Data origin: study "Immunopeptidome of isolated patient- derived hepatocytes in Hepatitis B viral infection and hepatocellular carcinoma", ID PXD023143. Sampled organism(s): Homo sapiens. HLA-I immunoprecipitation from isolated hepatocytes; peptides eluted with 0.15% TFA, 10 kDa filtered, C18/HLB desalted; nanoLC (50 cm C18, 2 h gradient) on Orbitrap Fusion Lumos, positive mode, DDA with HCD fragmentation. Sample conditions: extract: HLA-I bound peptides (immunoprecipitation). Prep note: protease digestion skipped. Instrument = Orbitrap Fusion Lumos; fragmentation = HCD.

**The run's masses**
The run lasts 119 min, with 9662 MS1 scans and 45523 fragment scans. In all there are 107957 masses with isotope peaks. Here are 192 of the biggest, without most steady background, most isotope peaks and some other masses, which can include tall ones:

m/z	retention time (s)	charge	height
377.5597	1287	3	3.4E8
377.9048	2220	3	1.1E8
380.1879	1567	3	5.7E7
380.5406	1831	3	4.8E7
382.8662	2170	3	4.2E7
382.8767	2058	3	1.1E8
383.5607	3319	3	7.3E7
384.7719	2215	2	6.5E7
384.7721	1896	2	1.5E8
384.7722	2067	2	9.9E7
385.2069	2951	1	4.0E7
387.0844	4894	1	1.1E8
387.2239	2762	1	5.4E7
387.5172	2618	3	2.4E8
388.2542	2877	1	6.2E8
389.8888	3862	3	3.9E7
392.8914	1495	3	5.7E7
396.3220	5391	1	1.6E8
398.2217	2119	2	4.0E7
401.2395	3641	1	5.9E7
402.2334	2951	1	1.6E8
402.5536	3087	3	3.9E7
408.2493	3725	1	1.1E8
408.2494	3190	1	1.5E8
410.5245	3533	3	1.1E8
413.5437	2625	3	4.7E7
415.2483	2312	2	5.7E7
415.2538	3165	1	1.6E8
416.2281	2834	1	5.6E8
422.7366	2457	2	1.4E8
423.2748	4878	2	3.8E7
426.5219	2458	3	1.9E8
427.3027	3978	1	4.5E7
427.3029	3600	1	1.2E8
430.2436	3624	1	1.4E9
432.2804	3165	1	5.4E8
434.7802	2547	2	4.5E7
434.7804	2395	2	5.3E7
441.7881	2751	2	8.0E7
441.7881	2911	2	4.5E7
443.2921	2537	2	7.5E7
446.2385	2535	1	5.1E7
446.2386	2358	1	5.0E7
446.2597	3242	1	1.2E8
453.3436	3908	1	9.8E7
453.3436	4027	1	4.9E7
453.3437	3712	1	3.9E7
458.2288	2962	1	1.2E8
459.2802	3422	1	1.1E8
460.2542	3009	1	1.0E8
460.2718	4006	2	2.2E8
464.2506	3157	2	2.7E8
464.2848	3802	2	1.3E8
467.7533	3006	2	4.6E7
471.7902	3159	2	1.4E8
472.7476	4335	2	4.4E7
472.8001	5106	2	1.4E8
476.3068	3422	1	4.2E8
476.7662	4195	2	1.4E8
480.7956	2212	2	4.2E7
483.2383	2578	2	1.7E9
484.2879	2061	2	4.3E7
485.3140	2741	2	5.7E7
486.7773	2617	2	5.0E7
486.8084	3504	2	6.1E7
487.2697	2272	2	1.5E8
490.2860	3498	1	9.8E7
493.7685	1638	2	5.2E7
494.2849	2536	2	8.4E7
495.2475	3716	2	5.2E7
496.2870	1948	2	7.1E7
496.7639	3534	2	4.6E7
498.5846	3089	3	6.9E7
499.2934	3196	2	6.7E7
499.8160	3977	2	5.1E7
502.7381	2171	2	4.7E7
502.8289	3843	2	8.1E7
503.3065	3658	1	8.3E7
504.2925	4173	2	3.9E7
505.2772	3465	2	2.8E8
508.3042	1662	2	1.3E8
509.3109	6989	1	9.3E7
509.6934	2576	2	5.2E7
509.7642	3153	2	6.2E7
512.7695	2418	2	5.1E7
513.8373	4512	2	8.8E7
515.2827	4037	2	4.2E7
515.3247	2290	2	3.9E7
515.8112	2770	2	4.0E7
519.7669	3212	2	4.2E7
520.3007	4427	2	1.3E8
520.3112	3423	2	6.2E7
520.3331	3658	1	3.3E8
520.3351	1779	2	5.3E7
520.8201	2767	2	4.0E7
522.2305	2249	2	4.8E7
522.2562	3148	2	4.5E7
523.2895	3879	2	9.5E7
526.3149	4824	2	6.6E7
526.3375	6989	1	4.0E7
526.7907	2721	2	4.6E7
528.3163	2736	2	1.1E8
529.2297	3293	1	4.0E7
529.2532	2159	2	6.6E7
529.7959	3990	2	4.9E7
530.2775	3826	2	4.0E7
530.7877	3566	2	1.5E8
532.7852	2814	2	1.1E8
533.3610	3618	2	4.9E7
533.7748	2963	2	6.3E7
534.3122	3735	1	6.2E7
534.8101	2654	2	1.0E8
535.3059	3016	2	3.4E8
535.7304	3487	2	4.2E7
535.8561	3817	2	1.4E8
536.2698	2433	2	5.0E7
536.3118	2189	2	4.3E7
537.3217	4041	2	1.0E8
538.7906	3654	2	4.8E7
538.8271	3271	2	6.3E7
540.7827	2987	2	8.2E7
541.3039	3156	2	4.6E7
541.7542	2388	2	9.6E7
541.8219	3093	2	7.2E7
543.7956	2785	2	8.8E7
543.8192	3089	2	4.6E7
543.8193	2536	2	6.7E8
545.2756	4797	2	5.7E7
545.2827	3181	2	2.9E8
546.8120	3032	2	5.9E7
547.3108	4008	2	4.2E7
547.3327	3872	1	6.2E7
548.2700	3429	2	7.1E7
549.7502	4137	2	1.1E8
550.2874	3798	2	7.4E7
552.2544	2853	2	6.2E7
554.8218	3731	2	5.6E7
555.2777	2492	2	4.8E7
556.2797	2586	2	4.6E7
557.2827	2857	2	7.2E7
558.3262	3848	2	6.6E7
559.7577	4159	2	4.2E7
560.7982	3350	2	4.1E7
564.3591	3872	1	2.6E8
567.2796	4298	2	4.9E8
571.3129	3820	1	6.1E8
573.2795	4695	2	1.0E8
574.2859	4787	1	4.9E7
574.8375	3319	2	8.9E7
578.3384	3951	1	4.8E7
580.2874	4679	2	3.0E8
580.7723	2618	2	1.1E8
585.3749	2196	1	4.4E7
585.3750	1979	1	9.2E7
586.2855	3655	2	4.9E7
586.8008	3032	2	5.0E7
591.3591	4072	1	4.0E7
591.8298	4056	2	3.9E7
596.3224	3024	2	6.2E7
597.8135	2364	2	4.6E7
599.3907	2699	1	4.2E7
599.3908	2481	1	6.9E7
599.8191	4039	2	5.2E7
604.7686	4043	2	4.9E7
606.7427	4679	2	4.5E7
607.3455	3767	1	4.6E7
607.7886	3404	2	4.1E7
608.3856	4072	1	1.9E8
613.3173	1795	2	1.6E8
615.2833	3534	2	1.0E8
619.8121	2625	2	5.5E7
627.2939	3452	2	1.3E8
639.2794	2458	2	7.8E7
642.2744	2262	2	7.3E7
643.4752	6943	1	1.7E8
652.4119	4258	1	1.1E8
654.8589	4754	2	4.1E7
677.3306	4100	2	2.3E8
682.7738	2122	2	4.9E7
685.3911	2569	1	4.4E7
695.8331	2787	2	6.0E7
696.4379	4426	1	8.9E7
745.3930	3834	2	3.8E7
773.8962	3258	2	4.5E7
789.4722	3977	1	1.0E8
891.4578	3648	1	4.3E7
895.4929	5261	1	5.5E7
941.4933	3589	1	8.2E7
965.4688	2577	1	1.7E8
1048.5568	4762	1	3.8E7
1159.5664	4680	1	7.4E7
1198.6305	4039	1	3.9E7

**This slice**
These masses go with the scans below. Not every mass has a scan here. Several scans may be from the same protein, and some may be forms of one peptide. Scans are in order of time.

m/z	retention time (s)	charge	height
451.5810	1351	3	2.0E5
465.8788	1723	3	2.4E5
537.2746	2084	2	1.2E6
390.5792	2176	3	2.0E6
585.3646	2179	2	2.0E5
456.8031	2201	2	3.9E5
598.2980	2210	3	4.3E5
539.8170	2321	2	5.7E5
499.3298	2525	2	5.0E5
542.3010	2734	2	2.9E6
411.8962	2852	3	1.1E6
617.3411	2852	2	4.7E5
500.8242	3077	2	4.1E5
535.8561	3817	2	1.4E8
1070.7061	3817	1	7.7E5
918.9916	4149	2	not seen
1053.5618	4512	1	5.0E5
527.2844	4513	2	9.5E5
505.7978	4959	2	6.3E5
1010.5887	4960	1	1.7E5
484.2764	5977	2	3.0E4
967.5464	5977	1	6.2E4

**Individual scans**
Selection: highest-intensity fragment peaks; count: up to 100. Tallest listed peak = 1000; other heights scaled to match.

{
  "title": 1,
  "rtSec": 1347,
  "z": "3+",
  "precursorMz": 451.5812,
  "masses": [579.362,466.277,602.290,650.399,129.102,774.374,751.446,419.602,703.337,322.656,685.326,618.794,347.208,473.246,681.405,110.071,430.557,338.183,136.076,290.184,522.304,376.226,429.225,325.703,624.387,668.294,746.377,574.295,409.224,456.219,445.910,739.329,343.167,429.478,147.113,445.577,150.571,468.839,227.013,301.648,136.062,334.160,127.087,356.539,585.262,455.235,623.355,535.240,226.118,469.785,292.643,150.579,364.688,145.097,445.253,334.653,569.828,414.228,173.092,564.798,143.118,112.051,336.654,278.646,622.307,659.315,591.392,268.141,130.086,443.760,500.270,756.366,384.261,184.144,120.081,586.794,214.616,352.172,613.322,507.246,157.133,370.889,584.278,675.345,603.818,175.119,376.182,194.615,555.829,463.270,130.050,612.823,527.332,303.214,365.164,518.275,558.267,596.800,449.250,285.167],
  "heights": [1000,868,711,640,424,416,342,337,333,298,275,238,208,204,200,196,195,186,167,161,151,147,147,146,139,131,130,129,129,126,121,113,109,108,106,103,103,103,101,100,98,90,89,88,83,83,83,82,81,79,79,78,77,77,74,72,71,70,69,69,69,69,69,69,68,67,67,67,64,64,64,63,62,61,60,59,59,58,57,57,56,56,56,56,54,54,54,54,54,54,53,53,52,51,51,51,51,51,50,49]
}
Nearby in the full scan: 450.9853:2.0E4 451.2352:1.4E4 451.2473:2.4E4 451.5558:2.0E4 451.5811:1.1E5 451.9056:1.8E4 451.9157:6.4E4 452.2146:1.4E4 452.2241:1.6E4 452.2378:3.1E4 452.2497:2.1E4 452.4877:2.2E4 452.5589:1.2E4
Fragment matches: y1-H2O+ 129.102 | y1-NH3+ 130.086 | Imm-Y 136.076 | int(TA-CO) 145.097 | y1+ 147.113 | int(TA) 173.092 | b2-NH3+ 268.141 | b2+ 285.167 | y4++ 290.184 | b5-H2O++ 292.643 | b5++ 301.648 | y2+ 303.214 | y5++ 325.703 | b6-H2O++ 343.167 | b6++ 352.172 | y6++ 376.226 | a4+ 445.253 | p-H2O+++ 445.577 | p-NH3+++ 445.910 | y3-NH3+ 449.250 | b4-H2O+ 455.235 | b4-NH3+ 456.219 | y3+ 466.277 | b4+ 473.246 | a5+ 574.295 | y4+ 579.362 | b5-H2O+ 584.278 | b5-NH3+ 585.262 | b5+ 602.290 | b10++ 603.818 | y5+ 650.399 | a6+ 675.345 | b6-H2O+ 685.326 | b6+ 703.337 | a7+ 746.377 | y6+ 751.446 | b7-H2O+ 756.366 | b7+ 774.374
Call: QRSTETALYRK
Estimated confidence: near certain
From: Peptidyl-prolyl cis-trans isomerase FKBP8 (FKBP8, Q14318)

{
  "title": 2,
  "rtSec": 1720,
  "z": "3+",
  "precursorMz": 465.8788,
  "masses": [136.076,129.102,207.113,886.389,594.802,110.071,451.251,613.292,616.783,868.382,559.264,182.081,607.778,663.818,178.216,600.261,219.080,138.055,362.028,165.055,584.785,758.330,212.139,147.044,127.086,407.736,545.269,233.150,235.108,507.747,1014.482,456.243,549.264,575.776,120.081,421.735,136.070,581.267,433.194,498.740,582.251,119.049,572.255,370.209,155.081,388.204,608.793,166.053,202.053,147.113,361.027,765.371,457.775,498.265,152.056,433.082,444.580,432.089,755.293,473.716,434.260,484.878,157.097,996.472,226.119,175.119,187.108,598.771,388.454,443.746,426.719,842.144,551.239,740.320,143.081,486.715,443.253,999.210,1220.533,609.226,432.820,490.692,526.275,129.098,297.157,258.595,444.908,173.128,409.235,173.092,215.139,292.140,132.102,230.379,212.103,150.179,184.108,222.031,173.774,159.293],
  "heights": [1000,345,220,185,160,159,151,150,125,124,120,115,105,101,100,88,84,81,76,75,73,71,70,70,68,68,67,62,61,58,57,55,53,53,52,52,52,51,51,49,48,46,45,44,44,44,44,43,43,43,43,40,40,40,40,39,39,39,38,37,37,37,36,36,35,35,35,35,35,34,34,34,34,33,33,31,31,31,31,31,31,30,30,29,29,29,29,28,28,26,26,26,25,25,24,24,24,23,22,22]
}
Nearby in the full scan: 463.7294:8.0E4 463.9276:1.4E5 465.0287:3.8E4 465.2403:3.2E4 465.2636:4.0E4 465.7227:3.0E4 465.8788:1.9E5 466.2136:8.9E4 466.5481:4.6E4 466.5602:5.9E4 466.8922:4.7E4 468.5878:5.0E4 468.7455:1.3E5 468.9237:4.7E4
Fragment matches: Imm-H 110.071 | y1+ 132.102 | Imm-Y 136.076 | a2+ 207.113 | y2-H2O+ 215.139 | y2+ 233.150 | b2+ 235.108 | y3+ 370.209 | y10-H2O++ 498.740 | y10++ 507.747 | y11-CH4SO++ 549.264 | y11-H2O++ 572.255 | y11++ 581.267 | b11++ 582.251 | y12-CH4SO++ 584.785 | y5+ 600.261 | y12-H2O++ 607.778 | y12++ 616.783 | y7-H2O+ 740.320 | y7+ 758.330 | y9-H2O+ 868.382 | y9+ 886.389 | y10-H2O+ 996.472 | y10+ 1014.482
Call: YAM[Oxidation]KGAGTDDHTL
Estimated confidence: near certain
From: Annexin A5 (ANXA5, P08758)

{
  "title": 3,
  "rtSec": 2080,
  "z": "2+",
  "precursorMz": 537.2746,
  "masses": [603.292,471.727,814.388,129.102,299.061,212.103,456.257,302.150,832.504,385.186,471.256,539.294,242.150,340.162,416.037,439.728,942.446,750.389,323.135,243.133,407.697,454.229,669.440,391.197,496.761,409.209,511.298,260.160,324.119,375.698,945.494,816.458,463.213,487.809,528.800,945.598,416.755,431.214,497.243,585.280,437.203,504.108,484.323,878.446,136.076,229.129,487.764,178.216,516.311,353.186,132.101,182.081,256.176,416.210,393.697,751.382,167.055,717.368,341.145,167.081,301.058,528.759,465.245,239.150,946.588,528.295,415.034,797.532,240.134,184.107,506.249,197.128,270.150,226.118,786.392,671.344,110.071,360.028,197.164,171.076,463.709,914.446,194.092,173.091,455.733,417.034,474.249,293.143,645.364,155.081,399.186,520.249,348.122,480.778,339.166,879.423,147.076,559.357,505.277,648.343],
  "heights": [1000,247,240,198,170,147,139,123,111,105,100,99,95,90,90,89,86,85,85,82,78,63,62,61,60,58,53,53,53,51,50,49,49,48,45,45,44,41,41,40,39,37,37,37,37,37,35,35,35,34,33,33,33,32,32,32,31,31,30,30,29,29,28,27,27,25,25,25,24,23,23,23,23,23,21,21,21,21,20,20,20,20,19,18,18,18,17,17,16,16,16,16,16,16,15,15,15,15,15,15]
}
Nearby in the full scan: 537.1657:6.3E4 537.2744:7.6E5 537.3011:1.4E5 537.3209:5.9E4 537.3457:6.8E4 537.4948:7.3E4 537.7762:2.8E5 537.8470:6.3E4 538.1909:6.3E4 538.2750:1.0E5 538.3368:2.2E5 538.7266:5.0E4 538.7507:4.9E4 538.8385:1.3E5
Fragment matches: y1+ 132.101 | int(PN-CO) 184.107 | int(PN) 212.103 | b2-NH3+ 239.150 | y2-H2O+ 242.150 | y2-NH3+ 243.133 | b2+ 256.176 | y2+ 260.160 | b5-H2O++ 293.143 | b5++ 302.150 | int(PNQ) 340.162 | int(AEM[Oxidation]) 348.122 | b7-NH3++ 399.186 | b7++ 407.697 | y4-NH3+ 454.229 | b4+ 456.257 | b8-NH3++ 463.213 | y4+ 471.256 | b8++ 471.727 | p-CH4SO++ 505.277 | p-NH3++ 528.759 | b5-CH4SO+ 539.294 | b5-H2O+ 585.280 | b5+ 603.292 | b7-CH4SO+ 750.389 | a7+ 786.392 | b7+ 814.388 | b8-CH4SO+ 878.446 | a8+ 914.446 | b8+ 942.446
Call: VRAEM[Oxidation]PNQL
Estimated confidence: near certain
From: Phosphatidylinositol 4,5-bisphosphate 3-kinase catalytic subunit gamma isoform (PIK3CG, P48736)

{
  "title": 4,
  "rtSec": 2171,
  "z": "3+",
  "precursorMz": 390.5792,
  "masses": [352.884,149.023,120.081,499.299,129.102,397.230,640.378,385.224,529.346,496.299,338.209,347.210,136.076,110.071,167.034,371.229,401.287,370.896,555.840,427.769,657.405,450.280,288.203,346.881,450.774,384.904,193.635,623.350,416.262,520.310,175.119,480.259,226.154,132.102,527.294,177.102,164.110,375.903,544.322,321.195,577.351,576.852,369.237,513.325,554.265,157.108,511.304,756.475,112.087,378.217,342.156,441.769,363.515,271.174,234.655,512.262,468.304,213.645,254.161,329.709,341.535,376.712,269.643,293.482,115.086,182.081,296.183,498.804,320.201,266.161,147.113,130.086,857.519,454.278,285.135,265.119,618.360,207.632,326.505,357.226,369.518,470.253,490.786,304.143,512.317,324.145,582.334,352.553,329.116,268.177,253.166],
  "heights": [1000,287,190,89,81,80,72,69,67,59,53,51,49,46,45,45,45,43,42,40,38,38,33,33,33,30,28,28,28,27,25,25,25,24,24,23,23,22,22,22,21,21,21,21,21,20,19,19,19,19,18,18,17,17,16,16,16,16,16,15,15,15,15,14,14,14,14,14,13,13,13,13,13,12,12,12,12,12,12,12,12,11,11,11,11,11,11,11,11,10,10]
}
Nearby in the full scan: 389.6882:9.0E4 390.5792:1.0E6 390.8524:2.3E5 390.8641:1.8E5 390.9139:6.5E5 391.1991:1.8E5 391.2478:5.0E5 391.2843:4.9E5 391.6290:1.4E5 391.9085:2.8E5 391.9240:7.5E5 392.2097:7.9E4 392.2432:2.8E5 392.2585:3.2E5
Fragment matches: Imm-R-NH3 112.087 | y1+ 132.102 | b2++ 157.108 | b3++ 207.632 | y2-NH3+ 271.174 | y2+ 288.203 | b2-NH3+ 296.183 | b5++ 321.195 | b6-NH3++ 376.712 | p-NH3+++ 384.904 | b6++ 385.224 | b3-NH3+ 397.230 | y3+ 401.287 | b7++ 441.769 | b4-NH3+ 496.299 | y8-NH3++ 498.804 | b8-NH3++ 511.304 | y4-NH3+ 512.317 | b4+ 513.325 | y4+ 529.346 | y5-NH3+ 640.378 | y5+ 657.405 | y6+ 756.475 | y7+ 857.519
Call: RRTVQQLRL
Estimated confidence: near certain
From: Guanine nucleotide-binding protein G(I)/G(S)/G(O) subunit gamma-12 (GNG12, Q9UBI6)

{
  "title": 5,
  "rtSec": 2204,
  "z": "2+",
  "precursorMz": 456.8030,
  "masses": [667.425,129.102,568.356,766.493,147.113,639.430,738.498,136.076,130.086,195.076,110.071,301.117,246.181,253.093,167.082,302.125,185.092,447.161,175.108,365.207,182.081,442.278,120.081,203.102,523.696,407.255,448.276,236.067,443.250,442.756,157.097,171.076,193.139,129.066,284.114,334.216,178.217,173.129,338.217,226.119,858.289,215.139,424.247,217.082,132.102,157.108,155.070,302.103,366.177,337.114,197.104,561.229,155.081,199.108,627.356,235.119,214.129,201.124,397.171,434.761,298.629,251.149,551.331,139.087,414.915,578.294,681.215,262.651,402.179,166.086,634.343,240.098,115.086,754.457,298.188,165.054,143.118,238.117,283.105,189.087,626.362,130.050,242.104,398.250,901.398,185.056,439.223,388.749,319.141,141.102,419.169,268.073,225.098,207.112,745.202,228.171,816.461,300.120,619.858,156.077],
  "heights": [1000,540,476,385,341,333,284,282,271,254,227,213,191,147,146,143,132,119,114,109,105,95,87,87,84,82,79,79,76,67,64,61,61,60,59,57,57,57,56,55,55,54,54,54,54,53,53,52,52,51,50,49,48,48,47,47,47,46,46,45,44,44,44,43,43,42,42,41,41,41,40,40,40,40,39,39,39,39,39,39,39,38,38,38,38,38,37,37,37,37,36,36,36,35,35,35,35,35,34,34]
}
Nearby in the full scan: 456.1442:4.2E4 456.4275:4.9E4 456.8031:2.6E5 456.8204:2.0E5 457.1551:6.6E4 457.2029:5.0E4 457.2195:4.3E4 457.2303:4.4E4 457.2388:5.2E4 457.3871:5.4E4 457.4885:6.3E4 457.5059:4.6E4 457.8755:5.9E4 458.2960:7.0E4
Fragment matches: y1-H2O+ 129.102 | y1-NH3+ 130.086 | y1+ 147.113 | b2-NH3+ 197.104 | b2+ 214.129 | y2-H2O+ 228.171 | y2+ 246.181 | b7++ 334.216 | b4+ 398.250 | b6-NH3+ 551.331 | b6+ 568.356 | a7+ 639.430 | b7+ 667.425 | a8+ 738.498 | b8+ 766.493
Call: GRIAVAVVK
Estimated confidence: near certain
From: Dual specificity mitogen-activated protein kinase kinase 5 (MAP2K5, Q13163)

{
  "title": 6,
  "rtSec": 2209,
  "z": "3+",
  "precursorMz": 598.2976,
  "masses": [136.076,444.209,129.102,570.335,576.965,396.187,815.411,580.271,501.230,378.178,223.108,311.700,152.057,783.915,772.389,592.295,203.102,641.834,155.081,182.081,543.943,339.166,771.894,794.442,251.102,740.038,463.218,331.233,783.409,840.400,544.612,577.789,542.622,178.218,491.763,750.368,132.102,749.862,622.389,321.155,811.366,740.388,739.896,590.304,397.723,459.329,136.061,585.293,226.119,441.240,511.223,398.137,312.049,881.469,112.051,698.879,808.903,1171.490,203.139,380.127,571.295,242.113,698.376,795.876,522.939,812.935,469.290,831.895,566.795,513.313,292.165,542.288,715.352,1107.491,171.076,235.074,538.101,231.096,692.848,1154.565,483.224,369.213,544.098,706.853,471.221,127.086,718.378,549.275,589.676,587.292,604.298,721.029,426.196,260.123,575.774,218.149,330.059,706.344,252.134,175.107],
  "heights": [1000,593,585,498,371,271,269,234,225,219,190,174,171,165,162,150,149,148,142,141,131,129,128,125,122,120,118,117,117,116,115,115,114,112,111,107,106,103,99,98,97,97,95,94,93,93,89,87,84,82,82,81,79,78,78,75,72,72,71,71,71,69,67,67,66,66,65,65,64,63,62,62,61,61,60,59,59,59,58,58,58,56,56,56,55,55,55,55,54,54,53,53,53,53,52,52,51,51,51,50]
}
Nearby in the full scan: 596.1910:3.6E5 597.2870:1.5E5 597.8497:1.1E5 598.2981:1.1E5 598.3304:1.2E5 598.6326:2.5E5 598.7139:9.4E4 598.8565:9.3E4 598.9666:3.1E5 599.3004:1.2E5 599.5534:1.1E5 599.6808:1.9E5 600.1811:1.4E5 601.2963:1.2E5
Fragment matches: y1+ 132.102 | Imm-Y 136.076 | y2+ 203.139 | a2+ 223.108 | b2+ 251.102 | y5++ 311.700 | y3+ 331.233 | y6++ 369.213 | b3-H2O+ 380.127 | y7++ 397.723 | b3+ 398.137 | y8++ 441.240 | y4+ 459.329 | a4+ 483.224 | y9++ 491.763 | b4+ 511.223 | y15+++ 543.943 | y10++ 549.275 | p-CH4SO+++ 576.965 | y11++ 577.789 | p-H2O+++ 592.295 | y5+ 622.389 | y12++ 641.834 | y13++ 698.376 | y13++ 13C 698.879 | y14-CH4SO++ 739.896 | y14++ 771.894 | y14++ 13C 772.389 | y15-CH4SO++ 783.409 | y15-CH4SO++ 13C 783.915 | y7+ 794.442 | b14++ 795.876 | b7+ 811.366 | y15++ 815.411 | y8+ 881.469 | b11-CH4SO+ 1107.491 | y11+ 1154.565 | b11+ 1171.490
Call: YSM[Oxidation]IKGDTSGDYKKAL
Estimated confidence: near certain
From: Annexin A5 (ANXA5, P08758)

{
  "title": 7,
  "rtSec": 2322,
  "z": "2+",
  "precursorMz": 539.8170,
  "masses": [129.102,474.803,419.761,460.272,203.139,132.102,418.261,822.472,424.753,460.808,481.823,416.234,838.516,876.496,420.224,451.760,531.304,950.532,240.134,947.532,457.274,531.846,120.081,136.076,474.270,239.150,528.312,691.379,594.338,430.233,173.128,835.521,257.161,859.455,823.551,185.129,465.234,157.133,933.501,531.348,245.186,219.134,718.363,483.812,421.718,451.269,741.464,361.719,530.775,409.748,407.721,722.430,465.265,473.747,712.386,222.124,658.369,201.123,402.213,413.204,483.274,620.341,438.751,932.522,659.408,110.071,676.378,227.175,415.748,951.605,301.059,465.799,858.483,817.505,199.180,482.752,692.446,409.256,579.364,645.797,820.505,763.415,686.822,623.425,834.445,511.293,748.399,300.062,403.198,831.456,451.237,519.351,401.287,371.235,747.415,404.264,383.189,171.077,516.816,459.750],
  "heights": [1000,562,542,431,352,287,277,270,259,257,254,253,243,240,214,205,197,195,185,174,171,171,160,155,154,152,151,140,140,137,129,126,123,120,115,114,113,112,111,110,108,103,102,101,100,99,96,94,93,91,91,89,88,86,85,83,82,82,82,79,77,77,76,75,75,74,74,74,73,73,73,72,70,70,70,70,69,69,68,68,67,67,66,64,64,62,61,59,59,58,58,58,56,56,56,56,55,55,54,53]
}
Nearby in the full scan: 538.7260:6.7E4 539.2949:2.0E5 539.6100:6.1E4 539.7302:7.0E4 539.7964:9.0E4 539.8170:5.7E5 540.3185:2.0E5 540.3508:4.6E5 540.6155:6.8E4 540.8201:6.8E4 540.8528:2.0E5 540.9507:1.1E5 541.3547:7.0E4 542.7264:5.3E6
Fragment matches: y1+ 132.102 | Imm-Y 136.076 | y2-H2O+ 185.129 | y2+ 203.139 | b2-H2O+ 239.150 | b2-NH3+ 240.134 | b2+ 257.161 | b3-H2O+ 402.213 | b3-NH3+ 403.198 | b3+ 420.224 | b7-NH3++ 430.233 | b7++ 438.751 | int(KQSL) 457.274 | b8-H2O++ 465.265 | b8++ 474.270 | b5-H2O+ 658.369 | y6+ 659.408 | b5+ 676.378 | b6+ 763.415 | y7+ 822.472 | b7-H2O+ 858.483 | b7+ 876.496 | y8-H2O+ 932.522 | y8-NH3+ 933.501 | b8+ 947.532 | y8+ 950.532
Call: KQYKQSLAI
Estimated confidence: near certain
From: Phosphatidylcholine transfer protein (PCTP, Q9UKL6)

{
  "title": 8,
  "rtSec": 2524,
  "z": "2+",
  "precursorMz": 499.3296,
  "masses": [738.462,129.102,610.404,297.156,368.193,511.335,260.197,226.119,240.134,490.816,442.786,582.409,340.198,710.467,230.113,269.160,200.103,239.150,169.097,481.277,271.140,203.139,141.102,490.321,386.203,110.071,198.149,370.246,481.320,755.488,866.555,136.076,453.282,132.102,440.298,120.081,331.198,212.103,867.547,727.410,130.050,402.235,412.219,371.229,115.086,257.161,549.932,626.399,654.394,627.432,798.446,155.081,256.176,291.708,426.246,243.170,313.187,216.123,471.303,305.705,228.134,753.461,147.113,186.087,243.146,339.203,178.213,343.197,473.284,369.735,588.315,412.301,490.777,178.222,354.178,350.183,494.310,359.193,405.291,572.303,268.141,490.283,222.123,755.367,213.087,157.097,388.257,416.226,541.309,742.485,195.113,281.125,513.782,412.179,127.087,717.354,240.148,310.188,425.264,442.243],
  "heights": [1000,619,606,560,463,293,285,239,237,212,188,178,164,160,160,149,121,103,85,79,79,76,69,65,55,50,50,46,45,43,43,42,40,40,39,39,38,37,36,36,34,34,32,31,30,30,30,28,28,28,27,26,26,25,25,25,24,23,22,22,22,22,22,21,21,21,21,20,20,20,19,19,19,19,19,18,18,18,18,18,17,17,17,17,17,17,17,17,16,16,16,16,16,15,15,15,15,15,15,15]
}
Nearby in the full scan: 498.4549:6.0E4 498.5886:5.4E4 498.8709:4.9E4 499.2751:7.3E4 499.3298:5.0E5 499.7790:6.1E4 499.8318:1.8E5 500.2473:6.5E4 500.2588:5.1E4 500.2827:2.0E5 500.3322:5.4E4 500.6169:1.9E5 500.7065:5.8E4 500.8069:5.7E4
Fragment matches: y1+ 132.102 | b2-NH3+ 239.150 | y2-NH3+ 243.170 | b2+ 256.176 | y2+ 260.197 | b6++ 305.705 | b3-NH3+ 310.188 | b7++ 369.735 | y3-H2O+ 370.246 | y3-NH3+ 371.229 | y3+ 388.257 | a4+ 412.301 | b4+ 440.298 | p-H2O++ 490.321 | p-NH3++ 490.816 | b5-NH3+ 494.310 | b5+ 511.335 | a6+ 582.409 | b6+ 610.404 | a7+ 710.467 | b7+ 738.462 | y7+ 742.485 | b8+ 866.555
Call: VRAIAVQKL
Estimated confidence: near certain
From: Phosphatidylinositol 4,5-bisphosphate 3-kinase catalytic subunit gamma isoform (PIK3CG, P48736)
Likely interfering peptide: AQAPDLQRV (2+), giving b2+ 200.103 | b3+ 271.140 | b4+ 368.193 | y6+ 727.410 | y7+ 798.446

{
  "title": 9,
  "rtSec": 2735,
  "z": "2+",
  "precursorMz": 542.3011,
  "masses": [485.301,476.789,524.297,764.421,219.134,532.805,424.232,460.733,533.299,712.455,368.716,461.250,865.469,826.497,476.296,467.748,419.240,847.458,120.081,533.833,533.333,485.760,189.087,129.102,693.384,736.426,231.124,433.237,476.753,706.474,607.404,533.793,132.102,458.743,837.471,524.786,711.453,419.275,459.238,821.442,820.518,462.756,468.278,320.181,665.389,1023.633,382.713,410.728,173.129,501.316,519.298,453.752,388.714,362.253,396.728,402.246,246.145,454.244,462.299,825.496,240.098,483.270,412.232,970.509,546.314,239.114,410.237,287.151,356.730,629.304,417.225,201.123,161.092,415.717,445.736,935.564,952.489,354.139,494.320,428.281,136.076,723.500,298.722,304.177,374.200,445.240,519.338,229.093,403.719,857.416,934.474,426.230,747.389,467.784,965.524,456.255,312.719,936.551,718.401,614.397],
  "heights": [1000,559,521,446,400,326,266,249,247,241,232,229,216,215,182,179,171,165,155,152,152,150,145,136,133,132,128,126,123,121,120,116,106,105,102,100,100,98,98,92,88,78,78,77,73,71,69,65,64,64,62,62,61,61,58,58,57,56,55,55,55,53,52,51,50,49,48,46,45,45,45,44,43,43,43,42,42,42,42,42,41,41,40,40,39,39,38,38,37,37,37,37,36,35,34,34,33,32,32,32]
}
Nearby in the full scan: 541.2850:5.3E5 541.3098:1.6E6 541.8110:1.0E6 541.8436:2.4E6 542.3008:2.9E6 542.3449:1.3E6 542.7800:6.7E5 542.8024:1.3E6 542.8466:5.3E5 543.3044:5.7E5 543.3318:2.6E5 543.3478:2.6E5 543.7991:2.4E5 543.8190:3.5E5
Fragment matches: Imm-F 120.081 | y1+ 132.102 | y2-H2O+ 201.123 | y2+ 219.134 | b2-NH3+ 287.151 | b2+ 304.177 | y3+ 320.181 | b6-NH3++ 374.200 | b6++ 382.713 | b7-H2O++ 424.232 | b7++ 433.237 | int(KNFA) 461.250 | b8-H2O++ 467.748 | b8++ 476.753 | p-H2O++ 533.299 | p-NH3++ 533.793 | b4+ 546.314 | a5+ 665.389 | b5+ 693.384 | a6+ 736.426 | b6-NH3+ 747.389 | b6+ 764.421 | a7+ 837.471 | b7-H2O+ 847.458 | b7+ 865.469
Call: FRKNFATSL
Estimated confidence: near certain
From: Annexin A5 (ANXA5, P08758)
Likely interfering peptide: QQNPLVQRV (2+), giving y3+ 402.246 | y4+ 501.316 | y5+ 614.397 | y6+ 711.453 | y7+ 825.496

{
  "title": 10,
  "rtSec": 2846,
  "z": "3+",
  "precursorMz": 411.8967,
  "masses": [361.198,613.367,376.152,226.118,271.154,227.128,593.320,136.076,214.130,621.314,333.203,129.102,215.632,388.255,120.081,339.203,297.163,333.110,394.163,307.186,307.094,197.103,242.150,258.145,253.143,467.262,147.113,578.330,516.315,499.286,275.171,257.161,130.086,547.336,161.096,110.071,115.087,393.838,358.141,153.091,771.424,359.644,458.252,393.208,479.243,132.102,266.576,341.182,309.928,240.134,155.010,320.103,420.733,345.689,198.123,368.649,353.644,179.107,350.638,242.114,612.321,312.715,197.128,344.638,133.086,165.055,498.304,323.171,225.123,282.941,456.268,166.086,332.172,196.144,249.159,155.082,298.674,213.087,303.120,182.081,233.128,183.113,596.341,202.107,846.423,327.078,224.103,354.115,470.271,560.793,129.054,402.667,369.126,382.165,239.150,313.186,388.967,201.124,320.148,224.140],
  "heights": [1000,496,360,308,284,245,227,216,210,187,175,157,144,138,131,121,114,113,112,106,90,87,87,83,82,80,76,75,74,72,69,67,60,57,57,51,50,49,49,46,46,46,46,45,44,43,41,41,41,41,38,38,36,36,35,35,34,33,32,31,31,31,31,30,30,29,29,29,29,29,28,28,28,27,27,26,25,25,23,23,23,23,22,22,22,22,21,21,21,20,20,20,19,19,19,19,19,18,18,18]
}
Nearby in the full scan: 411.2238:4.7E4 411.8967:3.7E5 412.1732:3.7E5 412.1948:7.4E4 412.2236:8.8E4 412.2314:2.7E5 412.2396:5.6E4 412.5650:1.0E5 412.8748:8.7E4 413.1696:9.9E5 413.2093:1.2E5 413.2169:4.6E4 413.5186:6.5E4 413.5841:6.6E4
Fragment matches: Imm-F 120.081 | y1-H2O+ 129.102 | y1-NH3+ 130.086 | Imm-Y 136.076 | y1+ 147.113 | b2-NH3+ 197.103 | int(PQ-CO) 198.123 | b2+ 214.130 | int(PQ) 226.118 | int(QI) 242.150 | y2-H2O+ 257.161 | y2-NH3+ 258.145 | y2+ 275.171 | y5-NH3++ 298.674 | y5++ 307.186 | a3+ 333.203 | int(PQI) 339.203 | b3+ 361.198 | y3+ 388.255 | b4+ 458.252 | int(PQIQ) 467.262 | y4-H2O+ 498.304 | y4-NH3+ 499.286 | y4+ 516.315 | a5+ 593.320 | y5-NH3+ 596.341 | y5+ 613.367 | b5+ 621.314 | b7+ 846.423
Call: GRFPYPQIQK
Estimated confidence: near certain
From: Dual specificity mitogen-activated protein kinase kinase 5 (MAP2K5, Q13163)

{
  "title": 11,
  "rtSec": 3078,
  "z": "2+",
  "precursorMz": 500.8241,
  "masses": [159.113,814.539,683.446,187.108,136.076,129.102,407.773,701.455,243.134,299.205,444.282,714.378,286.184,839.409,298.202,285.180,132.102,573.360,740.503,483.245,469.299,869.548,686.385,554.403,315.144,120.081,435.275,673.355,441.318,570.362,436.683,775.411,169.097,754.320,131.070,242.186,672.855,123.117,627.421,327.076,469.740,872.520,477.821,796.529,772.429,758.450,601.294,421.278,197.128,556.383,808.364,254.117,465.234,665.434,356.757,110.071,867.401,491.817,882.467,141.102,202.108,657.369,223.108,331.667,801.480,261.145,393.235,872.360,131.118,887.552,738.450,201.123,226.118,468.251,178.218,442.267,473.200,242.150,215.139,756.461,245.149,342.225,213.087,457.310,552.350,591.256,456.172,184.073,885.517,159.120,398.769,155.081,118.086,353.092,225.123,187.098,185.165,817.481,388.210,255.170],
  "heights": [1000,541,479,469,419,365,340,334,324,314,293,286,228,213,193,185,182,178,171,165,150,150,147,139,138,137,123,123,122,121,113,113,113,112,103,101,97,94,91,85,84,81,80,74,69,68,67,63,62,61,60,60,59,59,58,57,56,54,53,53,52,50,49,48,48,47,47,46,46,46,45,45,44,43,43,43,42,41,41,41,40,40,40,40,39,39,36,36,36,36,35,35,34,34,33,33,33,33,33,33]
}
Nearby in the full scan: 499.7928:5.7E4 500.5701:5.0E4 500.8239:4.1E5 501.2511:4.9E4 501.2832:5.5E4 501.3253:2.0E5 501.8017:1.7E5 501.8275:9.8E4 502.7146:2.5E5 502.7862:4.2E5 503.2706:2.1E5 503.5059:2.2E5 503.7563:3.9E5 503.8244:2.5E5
Fragment matches: y1+ 132.102 | a2+ 159.113 | b2-H2O+ 169.097 | b2+ 187.108 | int(LK) 242.186 | y2-H2O+ 243.134 | y2+ 261.145 | y6-H2O++ 342.225 | y7-H2O++ 398.769 | y7++ 407.773 | b8++ 435.275 | int(LKKA) 441.318 | int(KALE) 442.267 | y8++ 457.310 | p-H2O++ 491.817 | b5+ 556.383 | y5+ 573.360 | b6+ 627.421 | y6-H2O+ 683.446 | y6+ 701.455 | b7+ 740.503 | y7-H2O+ 796.529 | y7+ 814.539 | b8+ 869.548
Call: SVLKKALEI
Estimated confidence: near certain
From: Cyclin-D1-binding protein 1 (CCNDBP1, O95273)

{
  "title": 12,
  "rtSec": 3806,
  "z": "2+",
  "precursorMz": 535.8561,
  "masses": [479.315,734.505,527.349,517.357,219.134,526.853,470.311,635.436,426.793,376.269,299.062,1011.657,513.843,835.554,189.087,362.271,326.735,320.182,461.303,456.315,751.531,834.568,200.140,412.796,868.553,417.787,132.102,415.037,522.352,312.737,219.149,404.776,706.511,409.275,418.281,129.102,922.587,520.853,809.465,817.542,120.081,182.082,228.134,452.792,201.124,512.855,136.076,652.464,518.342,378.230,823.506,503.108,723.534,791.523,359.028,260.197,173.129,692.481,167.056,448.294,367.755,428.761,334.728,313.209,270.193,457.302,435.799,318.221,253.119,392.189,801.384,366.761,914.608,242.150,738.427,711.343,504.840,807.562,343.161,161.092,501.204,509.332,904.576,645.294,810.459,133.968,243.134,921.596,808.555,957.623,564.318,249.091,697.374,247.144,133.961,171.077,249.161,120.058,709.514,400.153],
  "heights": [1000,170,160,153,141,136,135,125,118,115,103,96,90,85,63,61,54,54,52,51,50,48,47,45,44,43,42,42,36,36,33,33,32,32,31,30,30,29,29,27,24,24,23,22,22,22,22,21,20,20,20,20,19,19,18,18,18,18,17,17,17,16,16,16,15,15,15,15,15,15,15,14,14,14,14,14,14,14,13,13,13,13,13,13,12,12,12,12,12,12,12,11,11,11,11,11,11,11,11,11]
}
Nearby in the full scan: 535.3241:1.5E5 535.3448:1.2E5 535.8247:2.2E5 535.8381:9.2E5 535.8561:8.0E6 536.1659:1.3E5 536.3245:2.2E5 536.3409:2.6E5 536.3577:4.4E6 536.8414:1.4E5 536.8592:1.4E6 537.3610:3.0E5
Fragment matches: y1+ 132.102 | y2-H2O+ 201.124 | y2+ 219.134 | b4++ 270.193 | b2+ 313.209 | b5-NH3++ 318.221 | y3+ 320.182 | b5++ 326.735 | b6-NH3++ 367.755 | b6++ 376.269 | b7-H2O++ 417.787 | b7-NH3++ 418.281 | b7++ 426.793 | b8-H2O++ 461.303 | b8++ 470.311 | b4-NH3+ 522.352 | p-H2O++ 526.853 | p-H2O++ 13C 527.349 | b5-NH3+ 635.436 | b5+ 652.464 | a6+ 723.534 | b6-NH3+ 734.505 | b6+ 751.531 | b7-H2O+ 834.568 | b7-NH3+ 835.554 | y8+ 914.608 | b8-H2O+ 921.596 | b8-NH3+ 922.587
Call: RRLLLVTSL
Estimated confidence: near certain
From: Proline-rich acidic protein 1 (PRAP1, Q96NZ9)

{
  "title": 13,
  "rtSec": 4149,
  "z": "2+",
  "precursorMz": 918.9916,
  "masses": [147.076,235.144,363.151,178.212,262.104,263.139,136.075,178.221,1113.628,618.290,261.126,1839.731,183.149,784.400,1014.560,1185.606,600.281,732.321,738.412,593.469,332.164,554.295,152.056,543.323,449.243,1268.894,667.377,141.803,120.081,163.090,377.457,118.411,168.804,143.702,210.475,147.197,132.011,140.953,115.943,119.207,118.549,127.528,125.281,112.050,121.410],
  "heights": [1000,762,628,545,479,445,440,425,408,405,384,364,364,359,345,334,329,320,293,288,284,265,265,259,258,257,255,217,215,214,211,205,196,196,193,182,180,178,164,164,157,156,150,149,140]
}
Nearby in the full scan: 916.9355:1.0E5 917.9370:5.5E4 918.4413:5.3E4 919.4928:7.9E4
Fragment matches: Imm-Y 136.075 | y1+ 147.076 | a2+ 235.144 | y2+ 262.104 | b2+ 263.139 | y3+ 363.151 | b9+ 1014.560 | b10+ 1113.628
Call: YVPIAQVKDVYVVTDQ
Estimated confidence: very likely
From: Transmembrane glycoprotein NMB (GPNMB, Q14956)

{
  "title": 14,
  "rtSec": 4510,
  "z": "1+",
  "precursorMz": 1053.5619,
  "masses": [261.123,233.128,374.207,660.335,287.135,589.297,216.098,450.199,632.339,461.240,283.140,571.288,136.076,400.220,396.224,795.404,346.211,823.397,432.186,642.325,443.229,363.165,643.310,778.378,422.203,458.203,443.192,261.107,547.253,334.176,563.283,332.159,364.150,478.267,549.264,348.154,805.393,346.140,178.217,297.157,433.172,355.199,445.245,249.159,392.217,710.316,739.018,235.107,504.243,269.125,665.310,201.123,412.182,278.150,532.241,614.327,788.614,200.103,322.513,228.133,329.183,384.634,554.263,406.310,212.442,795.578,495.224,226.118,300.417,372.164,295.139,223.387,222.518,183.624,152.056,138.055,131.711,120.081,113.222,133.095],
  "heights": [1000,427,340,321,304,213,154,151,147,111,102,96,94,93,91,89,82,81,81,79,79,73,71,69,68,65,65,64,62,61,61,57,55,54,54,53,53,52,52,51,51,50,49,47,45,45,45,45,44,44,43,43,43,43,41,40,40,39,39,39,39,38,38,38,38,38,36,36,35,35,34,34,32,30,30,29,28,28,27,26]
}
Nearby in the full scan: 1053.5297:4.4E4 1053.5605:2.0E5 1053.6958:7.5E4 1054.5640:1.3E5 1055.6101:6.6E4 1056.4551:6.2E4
Fragment matches: Imm-Y 136.076 | int(QA) 200.103 | int(IS) 201.123 | int(SQ) 216.098 | a2+ 233.128 | int(AY) 235.107 | b2+ 261.123 | int(SQA-H2O) 269.125 | int(SQA) 287.135 | int(ISQ) 329.183 | int(AYV) 334.176 | a3+ 346.211 | int(QAY) 363.165 | b3+ 374.207 | int(ISQA) 400.220 | b4-H2O+ 443.229 | int(SQAY) 450.199 | b4+ 461.240 | b5-H2O+ 571.288 | b5+ 589.297 | a6+ 632.339 | b6-H2O+ 642.325 | b6-NH3+ 643.310 | b6+ 660.335 | a7+ 795.404 | b7-H2O+ 805.393 | b7+ 823.397
Call: PYISQAYVI
Estimated confidence: near certain
From: Multifunctional procollagen lysine hydroxylase and glycosyltransferase LH3 (PLOD3, O60568)

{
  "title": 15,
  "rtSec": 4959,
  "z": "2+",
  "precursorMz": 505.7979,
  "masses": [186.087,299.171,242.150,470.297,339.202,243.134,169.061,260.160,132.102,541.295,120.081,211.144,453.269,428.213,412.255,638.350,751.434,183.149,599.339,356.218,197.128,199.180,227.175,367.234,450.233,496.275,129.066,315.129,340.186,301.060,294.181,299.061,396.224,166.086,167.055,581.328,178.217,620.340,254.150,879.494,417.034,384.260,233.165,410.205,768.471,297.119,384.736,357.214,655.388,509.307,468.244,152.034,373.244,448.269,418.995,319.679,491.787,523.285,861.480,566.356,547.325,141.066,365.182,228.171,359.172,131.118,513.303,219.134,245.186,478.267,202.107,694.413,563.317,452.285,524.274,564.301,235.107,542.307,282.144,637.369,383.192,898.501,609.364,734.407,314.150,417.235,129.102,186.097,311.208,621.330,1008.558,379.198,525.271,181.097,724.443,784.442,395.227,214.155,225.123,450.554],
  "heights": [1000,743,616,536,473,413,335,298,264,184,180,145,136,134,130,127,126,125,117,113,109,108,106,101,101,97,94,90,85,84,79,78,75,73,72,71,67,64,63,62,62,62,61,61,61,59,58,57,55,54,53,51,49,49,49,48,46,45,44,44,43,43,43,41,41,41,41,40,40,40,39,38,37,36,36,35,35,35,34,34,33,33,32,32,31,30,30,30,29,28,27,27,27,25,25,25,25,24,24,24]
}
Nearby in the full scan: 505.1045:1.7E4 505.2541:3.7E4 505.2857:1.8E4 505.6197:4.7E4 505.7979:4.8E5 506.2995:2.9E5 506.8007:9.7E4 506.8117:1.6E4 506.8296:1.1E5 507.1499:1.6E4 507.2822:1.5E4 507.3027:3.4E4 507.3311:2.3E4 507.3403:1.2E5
Fragment matches: y1+ 132.102 | b2-NH3+ 169.061 | int(PL-CO) 183.149 | b2+ 186.087 | int(LI-CO) 199.180 | int(PL) 211.144 | int(LI) 227.175 | y2-H2O+ 242.150 | y2-NH3+ 243.134 | y2+ 260.160 | b3-NH3+ 282.144 | b3+ 299.171 | int(PLQ) 339.202 | int(IEP) 340.186 | y3-NH3+ 356.218 | y3+ 373.244 | a4+ 384.260 | b4-NH3+ 395.227 | b4+ 412.255 | y4-H2O+ 452.285 | y4-NH3+ 453.269 | int(EPLQ) 468.244 | y4+ 470.297 | a5+ 513.303 | b5-H2O+ 523.285 | b5-NH3+ 524.274 | b5+ 541.295 | y5-H2O+ 581.328 | y5+ 599.339 | b6-H2O+ 620.340 | b6+ 638.350 | y6-H2O+ 694.413 | b7-NH3+ 734.407 | b7+ 751.434 | b8-H2O+ 861.480 | b8+ 879.494
Call: GQLIEPLQI
Estimated confidence: near certain
From: Dual specificity mitogen-activated protein kinase kinase 5 (MAP2K5, Q13163)

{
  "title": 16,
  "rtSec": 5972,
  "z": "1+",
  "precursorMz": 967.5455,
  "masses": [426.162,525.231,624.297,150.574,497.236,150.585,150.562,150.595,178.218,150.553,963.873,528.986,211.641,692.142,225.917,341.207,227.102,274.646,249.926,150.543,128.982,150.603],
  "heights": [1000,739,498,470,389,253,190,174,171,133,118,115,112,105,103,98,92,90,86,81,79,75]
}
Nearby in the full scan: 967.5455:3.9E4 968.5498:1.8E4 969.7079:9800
Fragment matches: b4+ 426.162 | a5+ 497.236 | b5+ 525.231 | b6+ 624.297
Call: [Gln->pyro-Glu]-QQADVVLVL
Estimated confidence: very likely
From: Rho guanine nucleotide exchange factor 16 (ARHGEF16, Q5VV41)

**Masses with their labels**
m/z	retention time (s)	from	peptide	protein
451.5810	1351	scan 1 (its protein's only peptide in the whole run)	QRSTETALYRK	FKBP8 (rests on one peptide)
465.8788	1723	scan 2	YAM[Oxidation]KGAGTDDHTL	ANXA5
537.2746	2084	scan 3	VRAEM[Oxidation]PNQL	PIK3CG
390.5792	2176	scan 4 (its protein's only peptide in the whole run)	RRTVQQLRL	GNG12 (rests on one peptide)
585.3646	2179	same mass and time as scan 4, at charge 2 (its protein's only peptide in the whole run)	RRTVQQLRL	GNG12 (rests on one peptide)
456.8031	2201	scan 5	GRIAVAVVK	MAP2K5
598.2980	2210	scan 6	YSM[Oxidation]IKGDTSGDYKKAL	ANXA5
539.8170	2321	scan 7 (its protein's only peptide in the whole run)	KQYKQSLAI	PCTP (rests on one peptide)
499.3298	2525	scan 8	VRAIAVQKL	PIK3CG
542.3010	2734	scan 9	FRKNFATSL	ANXA5
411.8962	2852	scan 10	GRFPYPQIQK	MAP2K5
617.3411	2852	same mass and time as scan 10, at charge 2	GRFPYPQIQK	MAP2K5
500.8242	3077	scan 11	SVLKKALEI	CCNDBP1
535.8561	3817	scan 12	RRLLLVTSL	PRAP1
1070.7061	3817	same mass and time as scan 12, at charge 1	RRLLLVTSL	PRAP1
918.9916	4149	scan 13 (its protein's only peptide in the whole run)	YVPIAQVKDVYVVTDQ	GPNMB (rests on one peptide)
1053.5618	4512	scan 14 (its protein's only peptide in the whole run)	PYISQAYVI	PLOD3 (rests on one peptide)
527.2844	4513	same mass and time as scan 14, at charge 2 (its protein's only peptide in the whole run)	PYISQAYVI	PLOD3 (rests on one peptide)
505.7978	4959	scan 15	GQLIEPLQI	MAP2K5
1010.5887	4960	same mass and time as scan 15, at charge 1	GQLIEPLQI	MAP2K5
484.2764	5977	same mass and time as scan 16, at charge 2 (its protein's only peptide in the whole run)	[Gln->pyro-Glu]-QQADVVLVL	ARHGEF16 (rests on one peptide)
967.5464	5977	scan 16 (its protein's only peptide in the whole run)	[Gln->pyro-Glu]-QQADVVLVL	ARHGEF16 (rests on one peptide)

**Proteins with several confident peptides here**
- Scans 2, 6 and 9: 3 peptides of Annexin A5 (ANXA5, P08758). These scans cover residues 257-269 and 288-312 of its 320 residues.
- Scans 3 and 8: 2 peptides of Phosphatidylinositol 4,5-bisphosphate 3-kinase catalytic subunit gamma isoform (PIK3CG, P48736). These scans cover residues 543-551 and 640-648 of its 1102 residues.
- Scans 5, 10 and 15: 3 peptides of Dual specificity mitogen-activated protein kinase kinase 5 (MAP2K5, Q13163). These scans cover residues 96-104, 261-269 and 352-361 of its 448 residues.